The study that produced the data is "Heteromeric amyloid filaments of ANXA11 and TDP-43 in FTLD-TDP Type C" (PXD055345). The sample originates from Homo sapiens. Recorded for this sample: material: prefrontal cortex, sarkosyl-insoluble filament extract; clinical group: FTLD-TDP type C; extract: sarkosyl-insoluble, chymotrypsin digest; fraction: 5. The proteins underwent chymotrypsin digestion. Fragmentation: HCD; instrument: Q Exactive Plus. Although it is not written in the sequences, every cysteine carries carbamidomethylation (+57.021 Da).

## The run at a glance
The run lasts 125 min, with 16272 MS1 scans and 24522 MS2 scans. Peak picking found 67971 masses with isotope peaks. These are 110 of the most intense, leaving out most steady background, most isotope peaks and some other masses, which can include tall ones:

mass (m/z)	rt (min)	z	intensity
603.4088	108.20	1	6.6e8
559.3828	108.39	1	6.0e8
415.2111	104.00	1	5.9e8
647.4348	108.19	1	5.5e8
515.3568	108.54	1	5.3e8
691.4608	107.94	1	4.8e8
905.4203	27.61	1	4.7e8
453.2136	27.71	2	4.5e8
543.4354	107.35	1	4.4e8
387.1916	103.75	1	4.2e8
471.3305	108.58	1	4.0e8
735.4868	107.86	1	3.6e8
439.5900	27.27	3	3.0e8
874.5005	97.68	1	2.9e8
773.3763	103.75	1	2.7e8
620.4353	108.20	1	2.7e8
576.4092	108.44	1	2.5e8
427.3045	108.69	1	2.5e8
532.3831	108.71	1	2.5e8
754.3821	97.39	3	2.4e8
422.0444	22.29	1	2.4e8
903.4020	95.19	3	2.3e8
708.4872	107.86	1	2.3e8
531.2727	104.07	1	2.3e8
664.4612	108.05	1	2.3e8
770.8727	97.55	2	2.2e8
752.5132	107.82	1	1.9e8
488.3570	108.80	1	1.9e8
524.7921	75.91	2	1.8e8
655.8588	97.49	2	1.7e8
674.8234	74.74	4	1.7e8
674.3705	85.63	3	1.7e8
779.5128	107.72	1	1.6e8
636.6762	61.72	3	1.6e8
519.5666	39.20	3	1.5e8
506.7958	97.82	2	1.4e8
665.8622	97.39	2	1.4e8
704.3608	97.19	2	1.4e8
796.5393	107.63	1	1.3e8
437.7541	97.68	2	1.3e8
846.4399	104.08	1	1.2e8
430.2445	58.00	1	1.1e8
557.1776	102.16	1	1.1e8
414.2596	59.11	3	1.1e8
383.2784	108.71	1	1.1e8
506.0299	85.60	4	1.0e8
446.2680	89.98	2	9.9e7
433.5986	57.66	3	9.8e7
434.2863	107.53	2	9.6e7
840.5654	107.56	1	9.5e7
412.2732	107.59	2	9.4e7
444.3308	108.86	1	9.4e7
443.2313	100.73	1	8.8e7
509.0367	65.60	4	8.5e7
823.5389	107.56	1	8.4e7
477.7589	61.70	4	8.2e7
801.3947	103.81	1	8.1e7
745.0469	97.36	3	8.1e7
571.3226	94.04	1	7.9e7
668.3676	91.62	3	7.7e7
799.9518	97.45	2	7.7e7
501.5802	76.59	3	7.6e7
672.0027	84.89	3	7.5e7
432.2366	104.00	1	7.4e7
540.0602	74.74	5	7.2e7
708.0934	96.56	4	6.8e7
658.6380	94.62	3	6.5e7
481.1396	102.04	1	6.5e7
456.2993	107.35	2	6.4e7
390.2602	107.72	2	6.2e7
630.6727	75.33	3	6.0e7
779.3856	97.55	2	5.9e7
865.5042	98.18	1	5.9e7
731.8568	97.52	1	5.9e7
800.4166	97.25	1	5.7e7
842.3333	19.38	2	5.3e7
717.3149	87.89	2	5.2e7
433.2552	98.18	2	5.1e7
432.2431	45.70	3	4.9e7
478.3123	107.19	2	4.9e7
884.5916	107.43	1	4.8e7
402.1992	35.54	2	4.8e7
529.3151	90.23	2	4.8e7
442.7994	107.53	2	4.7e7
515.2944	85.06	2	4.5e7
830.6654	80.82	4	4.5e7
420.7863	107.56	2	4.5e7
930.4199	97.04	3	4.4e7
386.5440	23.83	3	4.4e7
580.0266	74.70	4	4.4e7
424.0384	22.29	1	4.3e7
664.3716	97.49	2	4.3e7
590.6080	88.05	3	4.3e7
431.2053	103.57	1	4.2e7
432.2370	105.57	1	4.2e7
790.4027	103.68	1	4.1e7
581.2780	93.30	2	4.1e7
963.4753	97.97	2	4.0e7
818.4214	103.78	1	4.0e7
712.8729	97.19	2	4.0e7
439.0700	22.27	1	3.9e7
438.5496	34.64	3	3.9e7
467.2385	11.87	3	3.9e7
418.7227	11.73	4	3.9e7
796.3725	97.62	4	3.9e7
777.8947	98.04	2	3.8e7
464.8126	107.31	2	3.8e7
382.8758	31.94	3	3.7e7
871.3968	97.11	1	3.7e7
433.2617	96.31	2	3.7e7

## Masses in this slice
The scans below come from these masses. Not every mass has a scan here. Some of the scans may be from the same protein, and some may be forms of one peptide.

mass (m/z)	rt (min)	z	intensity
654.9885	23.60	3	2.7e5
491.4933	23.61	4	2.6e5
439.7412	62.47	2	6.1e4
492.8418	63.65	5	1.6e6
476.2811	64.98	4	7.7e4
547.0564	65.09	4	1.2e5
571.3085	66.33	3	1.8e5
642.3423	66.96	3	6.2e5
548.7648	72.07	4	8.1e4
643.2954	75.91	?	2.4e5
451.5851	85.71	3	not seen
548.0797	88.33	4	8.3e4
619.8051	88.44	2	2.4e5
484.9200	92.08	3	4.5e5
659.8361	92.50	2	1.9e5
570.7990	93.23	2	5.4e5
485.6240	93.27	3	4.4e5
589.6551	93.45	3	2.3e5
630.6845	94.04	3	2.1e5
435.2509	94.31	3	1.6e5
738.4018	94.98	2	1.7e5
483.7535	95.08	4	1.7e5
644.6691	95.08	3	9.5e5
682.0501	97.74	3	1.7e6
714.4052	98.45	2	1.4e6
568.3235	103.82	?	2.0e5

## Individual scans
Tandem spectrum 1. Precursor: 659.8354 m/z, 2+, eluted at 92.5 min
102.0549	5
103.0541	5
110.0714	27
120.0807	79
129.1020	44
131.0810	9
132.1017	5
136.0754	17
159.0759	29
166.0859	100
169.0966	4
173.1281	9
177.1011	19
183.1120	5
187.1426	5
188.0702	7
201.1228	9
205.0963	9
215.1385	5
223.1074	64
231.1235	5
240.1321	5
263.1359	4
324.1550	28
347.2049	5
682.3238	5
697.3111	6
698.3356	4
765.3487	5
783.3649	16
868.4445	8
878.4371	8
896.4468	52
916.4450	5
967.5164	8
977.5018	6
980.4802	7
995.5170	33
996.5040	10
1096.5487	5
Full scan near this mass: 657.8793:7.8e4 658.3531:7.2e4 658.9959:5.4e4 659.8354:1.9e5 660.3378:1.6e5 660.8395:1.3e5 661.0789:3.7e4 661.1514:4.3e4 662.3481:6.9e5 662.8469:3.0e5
Annotation: 120.0807: Imm-F, 131.0810: internal-TG-28, 136.0754: Imm-Y, 159.0759: internal-TG, 166.0859: y1, 173.1281: internal-VT-28, 183.1120: b2-17, 187.1426: internal-TL-28, 201.1228: internal-VT, 205.0963: y2-18, 215.1385: internal-TL, 223.1074: y2, 324.1550: y3, 347.2049: b3, 682.3238: b6, 765.3487: b7-18, 783.3649: b7, 878.4371: b8-18, 896.4468: b8, 967.5164: a9, 977.5018: b9-18, 995.5170: b9
Possible sequences:
* KAFYGDTLVTGF (99%)

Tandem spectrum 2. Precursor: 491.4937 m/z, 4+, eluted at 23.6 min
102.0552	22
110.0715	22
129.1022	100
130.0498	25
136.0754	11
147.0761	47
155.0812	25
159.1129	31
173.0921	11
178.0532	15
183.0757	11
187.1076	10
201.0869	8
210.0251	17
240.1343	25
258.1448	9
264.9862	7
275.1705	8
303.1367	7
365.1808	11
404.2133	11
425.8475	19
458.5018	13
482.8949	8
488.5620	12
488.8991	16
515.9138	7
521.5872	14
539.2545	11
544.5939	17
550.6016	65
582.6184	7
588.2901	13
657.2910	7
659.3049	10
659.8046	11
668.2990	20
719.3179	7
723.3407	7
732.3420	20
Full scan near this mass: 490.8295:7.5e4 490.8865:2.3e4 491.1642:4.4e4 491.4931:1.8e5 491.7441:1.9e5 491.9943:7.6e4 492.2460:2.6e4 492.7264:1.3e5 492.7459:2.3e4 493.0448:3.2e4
Annotation: 102.0552: a1, 130.0498: y1-17, 147.0761: y1, 159.1129: internal-SV-28, 173.0921: a2, 183.0757: b2-18, 187.1076: internal-SV, 201.0869: b2, 258.1448: y2-17, 275.1705: y2, 404.2133: y3, 488.5620: y12(3+), 488.8991: y12(3+) iso1, 521.5872: y13(3+), 539.2545: y9(2+), 550.6016: y14(3+), 588.2901: y15(3+), 668.2990: y11(2+), 719.3179: y6, 723.3407: y12-18(2+), 732.3420: y12(2+)
Possible sequences:
* EALSVKEETKEDAEEKQ (99%)

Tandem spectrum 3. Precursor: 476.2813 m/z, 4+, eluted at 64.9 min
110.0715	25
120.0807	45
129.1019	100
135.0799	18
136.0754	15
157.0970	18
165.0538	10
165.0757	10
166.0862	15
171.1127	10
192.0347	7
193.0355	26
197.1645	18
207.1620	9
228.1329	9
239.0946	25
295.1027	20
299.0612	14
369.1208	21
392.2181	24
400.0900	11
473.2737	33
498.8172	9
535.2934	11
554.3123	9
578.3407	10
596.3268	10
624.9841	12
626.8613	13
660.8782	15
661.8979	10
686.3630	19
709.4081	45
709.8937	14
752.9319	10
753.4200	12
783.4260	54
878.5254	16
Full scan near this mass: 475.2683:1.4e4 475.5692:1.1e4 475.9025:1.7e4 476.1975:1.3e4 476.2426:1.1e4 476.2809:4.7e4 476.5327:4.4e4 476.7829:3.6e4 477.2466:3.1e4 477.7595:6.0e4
Annotation: 110.0715: Imm-H, 120.0807: Imm-F, 166.0862: y1, 392.2181: y7(2+), 473.2737: y13(3+), 554.3123: y16(3+), 660.8782: y12(2+), 686.3630: y6, 709.4081: y13(2+), 752.9319: y14(2+), 783.4260: y7
Possible sequences:
* KIGVSPPAKQLPGGRIHF (90%)

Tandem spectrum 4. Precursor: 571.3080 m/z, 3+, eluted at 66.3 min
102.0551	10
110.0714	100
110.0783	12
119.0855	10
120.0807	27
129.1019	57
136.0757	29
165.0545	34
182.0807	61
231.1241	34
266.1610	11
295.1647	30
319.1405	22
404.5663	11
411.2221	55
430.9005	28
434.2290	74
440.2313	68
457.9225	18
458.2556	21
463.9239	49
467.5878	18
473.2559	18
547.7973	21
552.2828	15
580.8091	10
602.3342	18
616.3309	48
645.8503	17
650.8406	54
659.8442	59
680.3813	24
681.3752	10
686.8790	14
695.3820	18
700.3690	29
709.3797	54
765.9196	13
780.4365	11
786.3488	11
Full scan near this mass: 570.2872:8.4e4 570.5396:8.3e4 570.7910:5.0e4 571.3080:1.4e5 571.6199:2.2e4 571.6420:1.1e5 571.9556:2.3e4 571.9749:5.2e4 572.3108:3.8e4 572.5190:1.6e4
Annotation: 102.0551: Imm-E, 110.0714: Imm-H, 136.0757: Imm-Y, 182.0807: y1, 295.1647: y2, 547.7973: b10(2+), 552.2828: b5, 580.8091: y10(2+), 616.3309: b11(2+), 650.8406: b12-18(2+), 659.8442: b12(2+), 680.3813: b6, 700.3690: b13-18(2+), 709.3797: b13(2+), 765.9196: b14(2+)
Possible sequences:
* [Gln->pyro-Glu]-QRLGNKTEIAHSVLY (99%)

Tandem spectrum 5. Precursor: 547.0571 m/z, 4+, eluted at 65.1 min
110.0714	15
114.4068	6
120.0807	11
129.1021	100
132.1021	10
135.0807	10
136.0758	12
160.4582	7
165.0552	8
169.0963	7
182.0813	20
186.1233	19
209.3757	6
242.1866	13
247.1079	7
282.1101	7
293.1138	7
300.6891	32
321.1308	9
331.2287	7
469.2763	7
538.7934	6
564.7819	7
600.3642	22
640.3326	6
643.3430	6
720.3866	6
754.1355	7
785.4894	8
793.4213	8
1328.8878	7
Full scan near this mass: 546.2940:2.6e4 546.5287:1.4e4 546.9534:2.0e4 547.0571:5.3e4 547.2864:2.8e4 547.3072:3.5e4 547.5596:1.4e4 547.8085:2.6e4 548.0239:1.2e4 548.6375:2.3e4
Annotation: nothing assigned
Possible sequences: none found

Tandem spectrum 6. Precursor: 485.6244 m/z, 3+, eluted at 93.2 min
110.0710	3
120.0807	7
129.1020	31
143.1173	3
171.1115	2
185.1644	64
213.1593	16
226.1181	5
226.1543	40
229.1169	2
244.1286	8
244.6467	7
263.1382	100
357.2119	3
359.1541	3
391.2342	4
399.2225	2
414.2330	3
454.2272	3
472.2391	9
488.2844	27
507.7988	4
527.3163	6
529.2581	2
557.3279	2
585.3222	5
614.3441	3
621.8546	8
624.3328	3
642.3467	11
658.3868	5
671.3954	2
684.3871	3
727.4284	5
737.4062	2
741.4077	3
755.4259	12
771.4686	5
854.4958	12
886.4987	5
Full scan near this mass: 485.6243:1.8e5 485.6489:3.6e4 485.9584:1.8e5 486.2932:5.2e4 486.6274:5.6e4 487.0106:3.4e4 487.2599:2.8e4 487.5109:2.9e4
Annotation: 120.0807: Imm-F, 143.1173: internal-LG-28, 171.1115: internal-LG, 185.1644: a2, 213.1593: b2, 226.1543: internal-PK, 229.1169: internal-LD, 244.1286: internal-DK, 244.6467: y4(2+), 263.1382: y2, 357.2119: internal-LDK, 359.1541: internal-DKD, 391.2342: y3, 399.2225: internal-DLGI, 414.2330: internal-KDLG, 472.2391: internal-LDKD, 488.2844: y4, 507.7988: y9(2+), 621.8546: y11(2+), 658.3868: y6, 671.3954: y12(2+), 684.3871: b6, 771.4686: y7, 854.4958: b8, 886.4987: y8
Possible sequences:
* IVLDKDLGIPKPF (99%)

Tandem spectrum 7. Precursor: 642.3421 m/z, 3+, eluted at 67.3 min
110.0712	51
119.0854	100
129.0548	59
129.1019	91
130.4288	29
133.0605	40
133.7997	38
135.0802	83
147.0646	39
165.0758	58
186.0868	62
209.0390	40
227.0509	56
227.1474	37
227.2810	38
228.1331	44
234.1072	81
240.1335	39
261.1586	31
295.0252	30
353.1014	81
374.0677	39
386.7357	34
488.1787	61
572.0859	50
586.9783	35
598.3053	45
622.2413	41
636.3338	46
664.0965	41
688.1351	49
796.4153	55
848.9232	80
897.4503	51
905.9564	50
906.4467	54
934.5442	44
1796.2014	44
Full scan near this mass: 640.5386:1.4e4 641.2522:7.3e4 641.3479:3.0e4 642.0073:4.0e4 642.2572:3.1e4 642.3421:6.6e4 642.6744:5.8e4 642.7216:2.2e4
Annotation: nothing assigned
Possible sequences: no confident match

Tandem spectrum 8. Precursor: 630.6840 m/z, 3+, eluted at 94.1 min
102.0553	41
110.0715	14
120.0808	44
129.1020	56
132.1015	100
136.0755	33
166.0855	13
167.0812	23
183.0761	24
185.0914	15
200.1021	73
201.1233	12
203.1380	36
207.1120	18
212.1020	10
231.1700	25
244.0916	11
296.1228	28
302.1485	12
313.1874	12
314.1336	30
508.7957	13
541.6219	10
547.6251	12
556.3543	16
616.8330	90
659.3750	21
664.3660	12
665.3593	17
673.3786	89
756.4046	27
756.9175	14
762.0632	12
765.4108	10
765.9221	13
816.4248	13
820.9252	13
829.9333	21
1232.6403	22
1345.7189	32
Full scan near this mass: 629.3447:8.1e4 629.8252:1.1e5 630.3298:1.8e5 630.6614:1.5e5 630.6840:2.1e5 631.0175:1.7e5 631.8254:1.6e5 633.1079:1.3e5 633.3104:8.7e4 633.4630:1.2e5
Annotation: 102.0553: Imm-E, 132.1015: y1, 136.0755: Imm-Y, 167.0812: internal-PS-18, 185.0914: internal-PS, 231.1700: y2, 296.1228: internal-PSE-18, 314.1336: internal-PSE, 508.7957: b9(2+), 556.3543: b5, 616.8330: b11(2+), 664.3660: b12-18(2+), 673.3786: b12(2+), 756.4046: b14-18(2+), 756.9175: b14-17(2+), 765.4108: b14(2+), 820.9252: b15-18(2+), 829.9333: b15(2+), 1232.6403: b11
Possible sequences:
* TGRKIPSYITDLPSEVL as its M+1 isotope (90%)

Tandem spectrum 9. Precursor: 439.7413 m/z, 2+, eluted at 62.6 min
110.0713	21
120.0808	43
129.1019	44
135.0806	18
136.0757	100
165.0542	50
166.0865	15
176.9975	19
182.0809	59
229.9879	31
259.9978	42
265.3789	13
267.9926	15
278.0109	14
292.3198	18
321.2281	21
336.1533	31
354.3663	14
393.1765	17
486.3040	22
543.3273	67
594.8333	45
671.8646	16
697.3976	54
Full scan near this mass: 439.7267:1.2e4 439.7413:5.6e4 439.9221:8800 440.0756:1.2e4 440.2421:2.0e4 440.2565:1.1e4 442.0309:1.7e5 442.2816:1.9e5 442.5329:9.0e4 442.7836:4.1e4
Annotation: 120.0808: Imm-F, 136.0757: Imm-Y, 182.0809: y1, 321.2281: b3-18, 336.1533: y3, 393.1765: y4, 486.3040: b4, 543.3273: b5, 697.3976: b7
Possible sequences:
* KPLFGPGY (90%)

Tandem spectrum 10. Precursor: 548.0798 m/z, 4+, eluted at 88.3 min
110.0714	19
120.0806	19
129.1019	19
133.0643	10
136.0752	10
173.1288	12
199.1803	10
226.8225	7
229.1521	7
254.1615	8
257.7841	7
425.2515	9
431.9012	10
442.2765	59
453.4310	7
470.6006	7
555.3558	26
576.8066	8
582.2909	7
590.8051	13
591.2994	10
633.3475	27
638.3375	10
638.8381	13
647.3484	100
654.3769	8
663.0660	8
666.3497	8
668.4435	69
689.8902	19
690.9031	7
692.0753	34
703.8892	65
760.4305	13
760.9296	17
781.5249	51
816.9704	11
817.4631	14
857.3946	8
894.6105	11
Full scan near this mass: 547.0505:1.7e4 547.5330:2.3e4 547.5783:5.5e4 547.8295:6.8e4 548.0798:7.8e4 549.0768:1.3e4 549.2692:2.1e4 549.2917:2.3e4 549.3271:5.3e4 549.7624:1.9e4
Annotation: 110.0714: Imm-H, 173.1288: a2, 254.1615: internal-PR, 425.2515: y4-17, 431.9012: b11(3+), 442.2765: y4, 555.3558: y5, 638.3375: b11-18(2+), 638.8381: b11-17(2+), 647.3484: b11(2+), 663.0660: y17(3+), 668.4435: y6, 692.0753: y18(3+), 703.8892: b12(2+), 760.4305: b13(2+), 760.9296: b13(2+) iso1, 781.5249: y7, 816.9704: b14(2+), 894.6105: y8
Possible sequences:
* ISVRISKEQDHIIIIPRGL as its M+2 isotope (90%)

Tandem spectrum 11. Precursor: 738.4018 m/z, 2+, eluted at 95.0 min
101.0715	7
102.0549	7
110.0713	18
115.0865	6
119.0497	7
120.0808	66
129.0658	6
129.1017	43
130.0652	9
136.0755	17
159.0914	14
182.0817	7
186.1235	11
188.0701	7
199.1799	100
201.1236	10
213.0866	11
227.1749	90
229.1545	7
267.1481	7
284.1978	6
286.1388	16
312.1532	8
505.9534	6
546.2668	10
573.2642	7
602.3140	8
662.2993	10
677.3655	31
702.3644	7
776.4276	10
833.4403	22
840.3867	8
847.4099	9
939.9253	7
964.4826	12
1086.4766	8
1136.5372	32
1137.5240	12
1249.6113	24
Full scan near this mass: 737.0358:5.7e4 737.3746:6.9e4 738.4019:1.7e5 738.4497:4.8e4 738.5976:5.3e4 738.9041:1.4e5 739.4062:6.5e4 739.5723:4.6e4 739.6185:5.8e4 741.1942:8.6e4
Annotation: 186.1235: internal-GK, 199.1799: a2, 227.1749: b2, 286.1388: internal-IGD, 677.3655: y6, 776.4276: y7, 833.4403: y8, 964.4826: y9, 1136.5372: y11, 1249.6113: y12
Possible sequences:
* IIIGDMGVGKSCLL (90%)

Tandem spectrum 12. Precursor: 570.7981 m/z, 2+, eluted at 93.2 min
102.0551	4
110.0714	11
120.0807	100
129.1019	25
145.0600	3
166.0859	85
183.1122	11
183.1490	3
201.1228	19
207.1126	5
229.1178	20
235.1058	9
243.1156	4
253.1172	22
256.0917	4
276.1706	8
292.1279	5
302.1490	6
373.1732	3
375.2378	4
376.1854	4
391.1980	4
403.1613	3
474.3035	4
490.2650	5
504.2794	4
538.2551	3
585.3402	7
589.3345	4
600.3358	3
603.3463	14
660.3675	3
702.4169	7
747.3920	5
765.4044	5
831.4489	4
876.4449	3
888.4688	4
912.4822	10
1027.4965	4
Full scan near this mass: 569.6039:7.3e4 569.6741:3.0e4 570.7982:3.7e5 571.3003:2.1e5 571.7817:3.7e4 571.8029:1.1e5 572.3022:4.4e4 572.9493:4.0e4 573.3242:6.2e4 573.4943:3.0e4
Annotation: 102.0551: Imm-E, 120.0807: Imm-F, 145.0600: internal-GS, 166.0859: y1, 201.1228: a2, 229.1178: b2, 235.1058: y2-18, 253.1172: y2, 276.1706: internal-FK, 292.1279: y3-18, 373.1732: internal-VEGS, 375.2378: internal-FKV, 376.1854: b3, 391.1980: internal-DFK, 474.3035: internal-FKVV, 490.2650: internal-DFKV, 504.2794: b4, 538.2551: y5, 585.3402: b5-18, 603.3463: b5, 702.4169: b6, 747.3920: y7-18, 765.4044: y7, 831.4489: b7, 888.4688: b8, 912.4822: y8, 1027.4965: y9
Possible sequences:
* LDFKVVEGSF (99%)

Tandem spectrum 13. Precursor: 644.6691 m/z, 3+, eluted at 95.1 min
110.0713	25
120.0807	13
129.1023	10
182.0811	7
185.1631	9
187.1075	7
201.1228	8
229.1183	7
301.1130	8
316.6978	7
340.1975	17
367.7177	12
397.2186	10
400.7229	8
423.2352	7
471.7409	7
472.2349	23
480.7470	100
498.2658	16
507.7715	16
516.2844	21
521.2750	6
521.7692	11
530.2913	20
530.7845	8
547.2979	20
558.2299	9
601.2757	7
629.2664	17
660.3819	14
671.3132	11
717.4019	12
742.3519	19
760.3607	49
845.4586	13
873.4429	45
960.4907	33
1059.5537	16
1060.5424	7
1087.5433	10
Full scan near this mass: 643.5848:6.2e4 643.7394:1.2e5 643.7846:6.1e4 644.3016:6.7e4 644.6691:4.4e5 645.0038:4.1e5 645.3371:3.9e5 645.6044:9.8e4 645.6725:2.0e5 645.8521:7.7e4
Annotation: 110.0713: Imm-H, 120.0807: Imm-F, 201.1228: internal-DL-28, 229.1183: internal-DL, 301.1130: internal-GQD, 340.1975: y3, 397.2186: y4, 423.2352: b7(2+), 471.7409: b8-18(2+), 472.2349: b8-17(2+), 480.7470: b8(2+), 498.2658: y5, 521.2750: b9-18(2+), 521.7692: b9-17(2+), 547.2979: b4, 660.3819: b5, 717.4019: b6, 742.3519: y7-18, 760.3607: y7, 845.4586: b7, 873.4429: y8, 960.4907: b8, 1059.5537: b9, 1087.5433: y10
Possible sequences:
* RKFDLGQDVIDFTGHAL (99%)

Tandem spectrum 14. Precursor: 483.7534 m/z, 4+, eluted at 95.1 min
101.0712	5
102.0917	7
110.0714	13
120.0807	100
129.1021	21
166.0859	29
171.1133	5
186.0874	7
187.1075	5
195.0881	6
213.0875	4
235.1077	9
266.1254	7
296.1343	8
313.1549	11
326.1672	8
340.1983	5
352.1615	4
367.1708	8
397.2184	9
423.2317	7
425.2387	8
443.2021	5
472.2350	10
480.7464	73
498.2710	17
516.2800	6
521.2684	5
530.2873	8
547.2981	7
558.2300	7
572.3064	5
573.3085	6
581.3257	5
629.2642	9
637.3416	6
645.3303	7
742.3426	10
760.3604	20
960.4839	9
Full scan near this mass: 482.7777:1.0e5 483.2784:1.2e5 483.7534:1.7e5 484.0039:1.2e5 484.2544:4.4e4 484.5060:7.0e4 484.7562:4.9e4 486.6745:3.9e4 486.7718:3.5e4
Same neutral mass as scan 13, at another charge and at about the same time. The peaks in common include that scan's b4, b7(2+), b8, b8(2+), y3, y4, y5 and y7.
Annotation: 101.0712: Imm-Q, 110.0714: Imm-H, 120.0807: Imm-F, 171.1133: internal-LG, 186.0874: internal-GQ, 195.0881: internal-GH, 266.1254: internal-GHA, 296.1343: internal-TGH, 340.1983: y3, 367.1708: internal-TGHA, 397.2184: y4, 423.2317: b7(2+), 443.2021: internal-FTGH, 472.2350: b8-17(2+), 480.7464: b8(2+), 498.2710: y5, 521.2684: b9-18(2+), 530.2873: b9(2+), 547.2981: b4, 645.3303: y6, 742.3426: y7-18, 760.3604: y7, 960.4839: b8
Possible sequences:
* RKFDLGQDVIDFTGHAL (99%)

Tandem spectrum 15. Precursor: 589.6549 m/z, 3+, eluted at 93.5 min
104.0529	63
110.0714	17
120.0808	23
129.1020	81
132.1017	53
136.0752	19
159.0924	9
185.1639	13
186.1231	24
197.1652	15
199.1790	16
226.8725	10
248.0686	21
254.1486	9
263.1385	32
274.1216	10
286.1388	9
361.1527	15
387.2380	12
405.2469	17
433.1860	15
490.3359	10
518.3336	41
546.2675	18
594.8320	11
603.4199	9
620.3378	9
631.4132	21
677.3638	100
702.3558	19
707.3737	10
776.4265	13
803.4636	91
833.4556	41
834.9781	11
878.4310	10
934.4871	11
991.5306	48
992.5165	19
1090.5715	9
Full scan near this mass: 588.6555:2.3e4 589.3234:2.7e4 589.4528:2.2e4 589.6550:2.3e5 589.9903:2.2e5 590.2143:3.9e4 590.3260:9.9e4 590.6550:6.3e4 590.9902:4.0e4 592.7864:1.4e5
Compared with scan 11, this peptide measures about 291.15 Da heavier. The peaks in common include scan 11's y6, y7 and y8. Shifted by that mass: scan 11's b2 to 518.3336 (b4 here).
Annotation: 104.0529: Imm-M, 132.1017: y1, 136.0752: Imm-Y, 186.1231: internal-GK, 248.0686: internal-SC, 274.1216: internal-CL, 286.1388: internal-IGD, 361.1527: internal-SCL, 387.2380: b3-18, 405.2469: b3, 433.1860: internal-GKSC, 490.3359: a4, 518.3336: b4, 603.4199: a5, 620.3378: y5, 631.4132: b5, 677.3638: y6, 776.4265: y7, 803.4636: b7, 833.4556: y8, 991.5306: b9
Possible sequences:
* KYIIIGDMGVGKSCLL (99%)

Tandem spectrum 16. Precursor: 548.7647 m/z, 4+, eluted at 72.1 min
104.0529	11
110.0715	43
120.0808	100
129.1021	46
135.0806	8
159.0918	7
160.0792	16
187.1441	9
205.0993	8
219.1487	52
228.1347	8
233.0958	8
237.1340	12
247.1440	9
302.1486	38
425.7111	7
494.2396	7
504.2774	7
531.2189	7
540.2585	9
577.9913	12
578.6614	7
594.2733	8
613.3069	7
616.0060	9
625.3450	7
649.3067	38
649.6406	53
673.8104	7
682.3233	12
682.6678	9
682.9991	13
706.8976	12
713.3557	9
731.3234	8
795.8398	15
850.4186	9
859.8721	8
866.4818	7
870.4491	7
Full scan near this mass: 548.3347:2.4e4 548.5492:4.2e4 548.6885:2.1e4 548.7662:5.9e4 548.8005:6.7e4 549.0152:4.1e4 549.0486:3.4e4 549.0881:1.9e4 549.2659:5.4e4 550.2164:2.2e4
Annotation: 110.0715: Imm-H, 120.0808: Imm-F, 219.1487: a2, 228.1347: internal-GGI, 247.1440: b2, 425.7111: y6(2+), 494.2396: y7(2+), 594.2733: b11-18(2+), 649.3067: y16(3+), 649.6406: y16(3+) iso1, 673.8104: y10(2+), 682.3233: y17(3+), 713.3557: y5, 731.3234: y11(2+), 795.8398: y12(2+), 850.4186: y6
Possible sequences:
* FVGGIKEDTEEHHLRDYF (90%)

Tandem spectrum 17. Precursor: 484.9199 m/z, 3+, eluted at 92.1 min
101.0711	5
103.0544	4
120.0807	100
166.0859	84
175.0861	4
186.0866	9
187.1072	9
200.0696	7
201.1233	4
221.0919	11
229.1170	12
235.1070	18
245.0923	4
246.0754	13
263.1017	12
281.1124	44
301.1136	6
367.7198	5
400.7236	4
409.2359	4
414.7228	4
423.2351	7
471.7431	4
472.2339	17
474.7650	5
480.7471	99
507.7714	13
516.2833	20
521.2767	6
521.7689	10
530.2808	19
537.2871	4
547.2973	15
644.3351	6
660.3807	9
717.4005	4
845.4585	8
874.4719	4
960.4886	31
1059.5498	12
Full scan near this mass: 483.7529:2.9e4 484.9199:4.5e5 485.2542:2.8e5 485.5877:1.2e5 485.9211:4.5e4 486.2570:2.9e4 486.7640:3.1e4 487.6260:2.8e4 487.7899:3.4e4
Against scan 14, the neutral mass is about 479.25 Da lighter. Recurring here: that scan's b4, b7(2+), b8, b8(2+) and b9(2+). Shifted by that mass: that scan's y6 to 166.0859 (y1 here), y7 to 281.1124 (y2 here).
Annotation: 101.0711: Imm-Q, 120.0807: Imm-F, 166.0859: y1, 186.0866: internal-GQ, 201.1233: internal-DL-28, 229.1170: internal-DL, 263.1017: y2-18, 281.1124: y2, 301.1136: internal-GQD, 414.7228: b7-17(2+), 423.2351: b7(2+), 471.7431: b8-18(2+), 472.2339: b8-17(2+), 480.7471: b8(2+), 521.2767: b9-18(2+), 521.7689: b9-17(2+), 530.2808: b9(2+), 547.2973: b4, 644.3351: b11(2+), 660.3807: b5, 717.4005: b6, 845.4585: b7, 960.4886: b8, 1059.5498: b9
Possible sequences:
* RKFDLGQDVIDF (99%)

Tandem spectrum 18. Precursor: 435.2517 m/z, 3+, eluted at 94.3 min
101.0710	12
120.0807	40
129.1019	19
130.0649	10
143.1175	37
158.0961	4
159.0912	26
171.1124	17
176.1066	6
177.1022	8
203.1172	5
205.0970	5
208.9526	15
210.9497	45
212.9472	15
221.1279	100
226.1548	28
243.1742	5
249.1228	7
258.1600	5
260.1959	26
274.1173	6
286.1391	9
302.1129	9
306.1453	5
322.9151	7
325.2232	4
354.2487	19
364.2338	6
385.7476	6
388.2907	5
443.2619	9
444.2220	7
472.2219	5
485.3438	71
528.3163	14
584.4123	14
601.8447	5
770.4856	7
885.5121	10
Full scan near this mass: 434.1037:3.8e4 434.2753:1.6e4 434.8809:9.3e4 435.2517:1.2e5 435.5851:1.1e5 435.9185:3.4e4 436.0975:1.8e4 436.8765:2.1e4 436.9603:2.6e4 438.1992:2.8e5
Annotation: 120.0807: Imm-F, 143.1175: internal-GL-28, 159.0912: Imm-W, 171.1124: internal-GL, 177.1022: internal-FG-28, 205.0970: internal-FG, 221.1279: a2, 226.1548: internal-PK, 243.1742: y4(2+), 249.1228: b2, 260.1959: y2, 274.1173: internal-DW-28, 286.1391: internal-GLD, 302.1129: internal-DW, 306.1453: b3, 325.2232: internal-VPK, 354.2487: internal-PKK, 385.7476: y6(2+), 388.2907: y3, 443.2619: y7(2+), 485.3438: y4, 528.3163: y9(2+), 584.4123: y5, 601.8447: y10(2+), 770.4856: y6, 885.5121: y7
Possible sequences:
* TFGLDWVPKKL (99%)

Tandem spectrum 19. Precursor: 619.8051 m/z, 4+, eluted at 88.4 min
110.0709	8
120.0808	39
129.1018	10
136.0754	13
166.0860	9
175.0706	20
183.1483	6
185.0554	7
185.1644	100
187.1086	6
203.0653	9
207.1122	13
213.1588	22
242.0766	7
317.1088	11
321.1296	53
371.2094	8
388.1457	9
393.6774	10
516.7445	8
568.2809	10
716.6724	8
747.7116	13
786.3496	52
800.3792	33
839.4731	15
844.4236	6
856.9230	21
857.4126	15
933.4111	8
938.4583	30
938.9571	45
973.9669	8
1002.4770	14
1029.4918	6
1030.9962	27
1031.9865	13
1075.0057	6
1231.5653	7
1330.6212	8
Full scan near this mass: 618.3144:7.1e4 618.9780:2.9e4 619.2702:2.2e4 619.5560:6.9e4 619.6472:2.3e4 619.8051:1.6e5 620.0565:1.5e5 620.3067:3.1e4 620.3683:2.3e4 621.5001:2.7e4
Annotation: 110.0709: Imm-H, 120.0808: Imm-F, 136.0754: Imm-Y, 166.0860: y1, 175.0706: internal-DS-28, 185.0554: internal-DS-18, 185.1644: a2, 203.0653: internal-DS, 213.1588: b2, 317.1088: internal-DSGG, 393.6774: y6(2+), 516.7445: y8(2+), 568.2809: internal-PRQAD, 716.6724: y19(3+), 786.3496: y6, 800.3792: y13(2+), 856.9230: y14(2+), 933.4111: y7, 938.4583: y15(2+), 938.9571: y15(2+) iso1, 973.9669: y16(2+), 1002.4770: y17(2+), 1030.9962: y18(2+)
Possible sequences:
* LVDSGGAYLPRQADVFPDRDHF as its M+1 isotope (99%)

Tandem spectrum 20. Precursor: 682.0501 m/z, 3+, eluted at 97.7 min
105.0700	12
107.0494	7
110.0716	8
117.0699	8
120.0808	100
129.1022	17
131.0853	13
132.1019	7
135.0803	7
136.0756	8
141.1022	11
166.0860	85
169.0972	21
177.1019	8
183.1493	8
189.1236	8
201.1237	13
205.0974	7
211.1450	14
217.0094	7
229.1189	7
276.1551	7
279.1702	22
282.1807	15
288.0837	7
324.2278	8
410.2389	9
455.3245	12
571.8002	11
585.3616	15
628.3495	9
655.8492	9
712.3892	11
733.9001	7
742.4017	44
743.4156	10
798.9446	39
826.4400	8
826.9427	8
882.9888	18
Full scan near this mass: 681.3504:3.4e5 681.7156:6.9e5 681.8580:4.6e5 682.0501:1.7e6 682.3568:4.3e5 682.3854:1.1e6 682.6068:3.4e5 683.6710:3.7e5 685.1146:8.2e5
Annotation: 120.0808: Imm-F, 129.1022: b2(2+), 141.1022: internal-PA-28, 166.0860: y1, 169.0972: internal-PA, 183.1493: internal-LP-28, 201.1237: internal-DI-28, 211.1450: internal-LP, 229.1189: internal-DI, 279.1702: y2, 282.1807: internal-LPA, 571.8002: b10(2+), 628.3495: b11(2+), 742.4017: b13(2+), 798.9446: b14(2+), 882.9888: b16(2+)
Possible sequences:
* KKELGLTEQDIIDLPALF as its M+1 isotope (90%)

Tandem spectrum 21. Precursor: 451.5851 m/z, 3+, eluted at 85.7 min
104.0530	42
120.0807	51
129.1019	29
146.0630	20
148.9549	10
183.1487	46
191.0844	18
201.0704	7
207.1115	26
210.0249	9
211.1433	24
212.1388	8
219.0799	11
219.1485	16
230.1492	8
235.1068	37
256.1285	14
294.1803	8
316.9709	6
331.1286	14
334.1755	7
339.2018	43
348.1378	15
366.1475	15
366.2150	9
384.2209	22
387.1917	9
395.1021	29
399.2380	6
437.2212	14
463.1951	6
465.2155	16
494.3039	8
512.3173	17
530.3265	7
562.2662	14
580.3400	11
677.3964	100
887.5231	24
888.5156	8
Annotation: 104.0530: Imm-M, 120.0807: Imm-F, 183.1487: internal-PI-28, 191.0844: a2, 201.0704: b2-18, 207.1115: internal-SF-28, 211.1433: internal-PI, 212.1388: internal-TK-18, 219.0799: b2, 230.1492: internal-TK, 235.1068: internal-SF, 256.1285: internal-PGT, 294.1803: y2, 334.1755: internal-SFV, 339.2018: y6(2+), 348.1378: b3-18, 366.1475: b3, 384.2209: internal-PGTK, 437.2212: a4, 465.2155: b4, 512.3173: internal-PGTKK, 562.2662: b5, 580.3400: y5, 677.3964: y6
Possible sequences:
* MSFVPIPGTKKF as its M+1 isotope (99%)

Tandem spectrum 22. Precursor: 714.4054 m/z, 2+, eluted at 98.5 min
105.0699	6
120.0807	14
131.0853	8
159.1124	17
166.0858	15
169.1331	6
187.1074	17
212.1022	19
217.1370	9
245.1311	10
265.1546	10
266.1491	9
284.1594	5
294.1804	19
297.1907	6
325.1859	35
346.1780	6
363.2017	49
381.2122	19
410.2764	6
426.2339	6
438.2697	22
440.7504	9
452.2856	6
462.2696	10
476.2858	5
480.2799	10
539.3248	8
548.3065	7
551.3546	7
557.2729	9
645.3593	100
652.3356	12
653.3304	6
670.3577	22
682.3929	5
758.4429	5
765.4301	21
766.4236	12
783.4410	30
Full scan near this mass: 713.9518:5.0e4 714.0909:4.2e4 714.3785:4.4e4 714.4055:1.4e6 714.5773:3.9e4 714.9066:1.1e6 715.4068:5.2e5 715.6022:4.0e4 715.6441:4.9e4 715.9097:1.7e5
Annotation: 120.0807: Imm-F, 159.1124: internal-VS-28, 166.0858: y1, 187.1074: internal-VS, 212.1022: internal-PN, 217.1370: a2, 245.1311: b2, 265.1546: y2, 266.1491: internal-PVS-18, 284.1594: internal-PVS, 294.1804: internal-PPV, 325.1859: internal-PNI, 346.1780: b3, 381.2122: internal-PPVS, 426.2339: internal-TPNI, 438.2697: internal-PNIL, 480.2799: internal-PPVSV, 548.3065: y5, 557.2729: b5, 645.3593: y6, 653.3304: b6-17, 670.3577: b6, 758.4429: y7, 765.4301: b7-18, 783.4410: b7
Possible sequences:
* IMTPNILPPVSVF (90%)

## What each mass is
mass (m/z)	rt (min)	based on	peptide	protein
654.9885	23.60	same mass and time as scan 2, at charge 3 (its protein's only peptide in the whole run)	EALSVKEETKEDAEEKQ	RANBP1 (rests on one peptide)
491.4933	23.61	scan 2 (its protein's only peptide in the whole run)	EALSVKEETKEDAEEKQ	RANBP1 (rests on one peptide)
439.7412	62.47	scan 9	KPLFGPGY	USP5
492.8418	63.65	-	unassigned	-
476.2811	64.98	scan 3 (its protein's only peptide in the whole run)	KIGVSPPAKQLPGGRIHF	PRSS23 (rests on one peptide)
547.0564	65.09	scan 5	unassigned	-
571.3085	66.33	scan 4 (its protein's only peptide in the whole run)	[Gln->pyro-Glu]-QRLGNKTEIAHSVLY	DECR2 (rests on one peptide)
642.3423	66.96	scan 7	unassigned	-
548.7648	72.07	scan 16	FVGGIKEDTEEHHLRDYF	HNRNPA2B1 (or a close relative)
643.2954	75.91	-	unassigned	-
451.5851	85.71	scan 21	MSFVPIPGTKKF as its M+1 isotope	PADI2
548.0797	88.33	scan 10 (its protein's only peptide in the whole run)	ISVRISKEQDHIIIIPRGL as its M+2 isotope	ADD3 (rests on one peptide)
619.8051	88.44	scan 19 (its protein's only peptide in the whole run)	LVDSGGAYLPRQADVFPDRDHF as its M+1 isotope	MCCC2 (rests on one peptide)
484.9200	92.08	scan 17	RKFDLGQDVIDF	GDI1
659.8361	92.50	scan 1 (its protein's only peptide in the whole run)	KAFYGDTLVTGF	MCCC2 (rests on one peptide)
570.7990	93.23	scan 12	LDFKVVEGSF	GDI1
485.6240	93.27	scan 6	IVLDKDLGIPKPF	PADI2
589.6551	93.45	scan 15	KYIIIGDMGVGKSCLL	RAB14
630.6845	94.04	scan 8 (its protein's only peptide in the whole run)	TGRKIPSYITDLPSEVL as its M+1 isotope	DESI1 (rests on one peptide)
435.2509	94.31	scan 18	TFGLDWVPKKL	USP5
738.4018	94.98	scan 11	IIIGDMGVGKSCLL	RAB14
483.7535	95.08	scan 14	RKFDLGQDVIDFTGHAL	GDI1
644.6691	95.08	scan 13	RKFDLGQDVIDFTGHAL	GDI1
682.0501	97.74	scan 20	KKELGLTEQDIIDLPALF as its M+1 isotope	PADI2
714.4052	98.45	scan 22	IMTPNILPPVSVF	PADI2
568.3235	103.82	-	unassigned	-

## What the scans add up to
- Scans 1 and 19: 2 peptides of Methylcrotonoyl-CoA carboxylase beta chain, mitochondrial (MCCC2, Q9HCC0). These scans cover residues 170-191 and 348-359 of its 563 residues.
- Scans 6, 20, 21 and 22: 4 peptides of Protein-arginine deiminase type-2 (PADI2, Q9Y2J8). These scans cover residues 298-310, 476-487, 556-573 and 592-604 of its 665 residues.
- Scans 9 and 18: 2 peptides of Ubiquitin carboxyl-terminal hydrolase 5 (USP5, P45974). These scans cover residues 318-325 and 577-587 of its 858 residues.
- Scans 11 and 15: 2 peptides of Ras-related protein Rab-14 (RAB14, P61106). These scans cover residues 13-28 of its 215 residues.
- Scans 12, 13, 14 and 17: 3 peptides of Rab GDP dissociation inhibitor alpha (GDI1, P31150). These scans cover residues 100-109 and 173-189 of its 447 residues.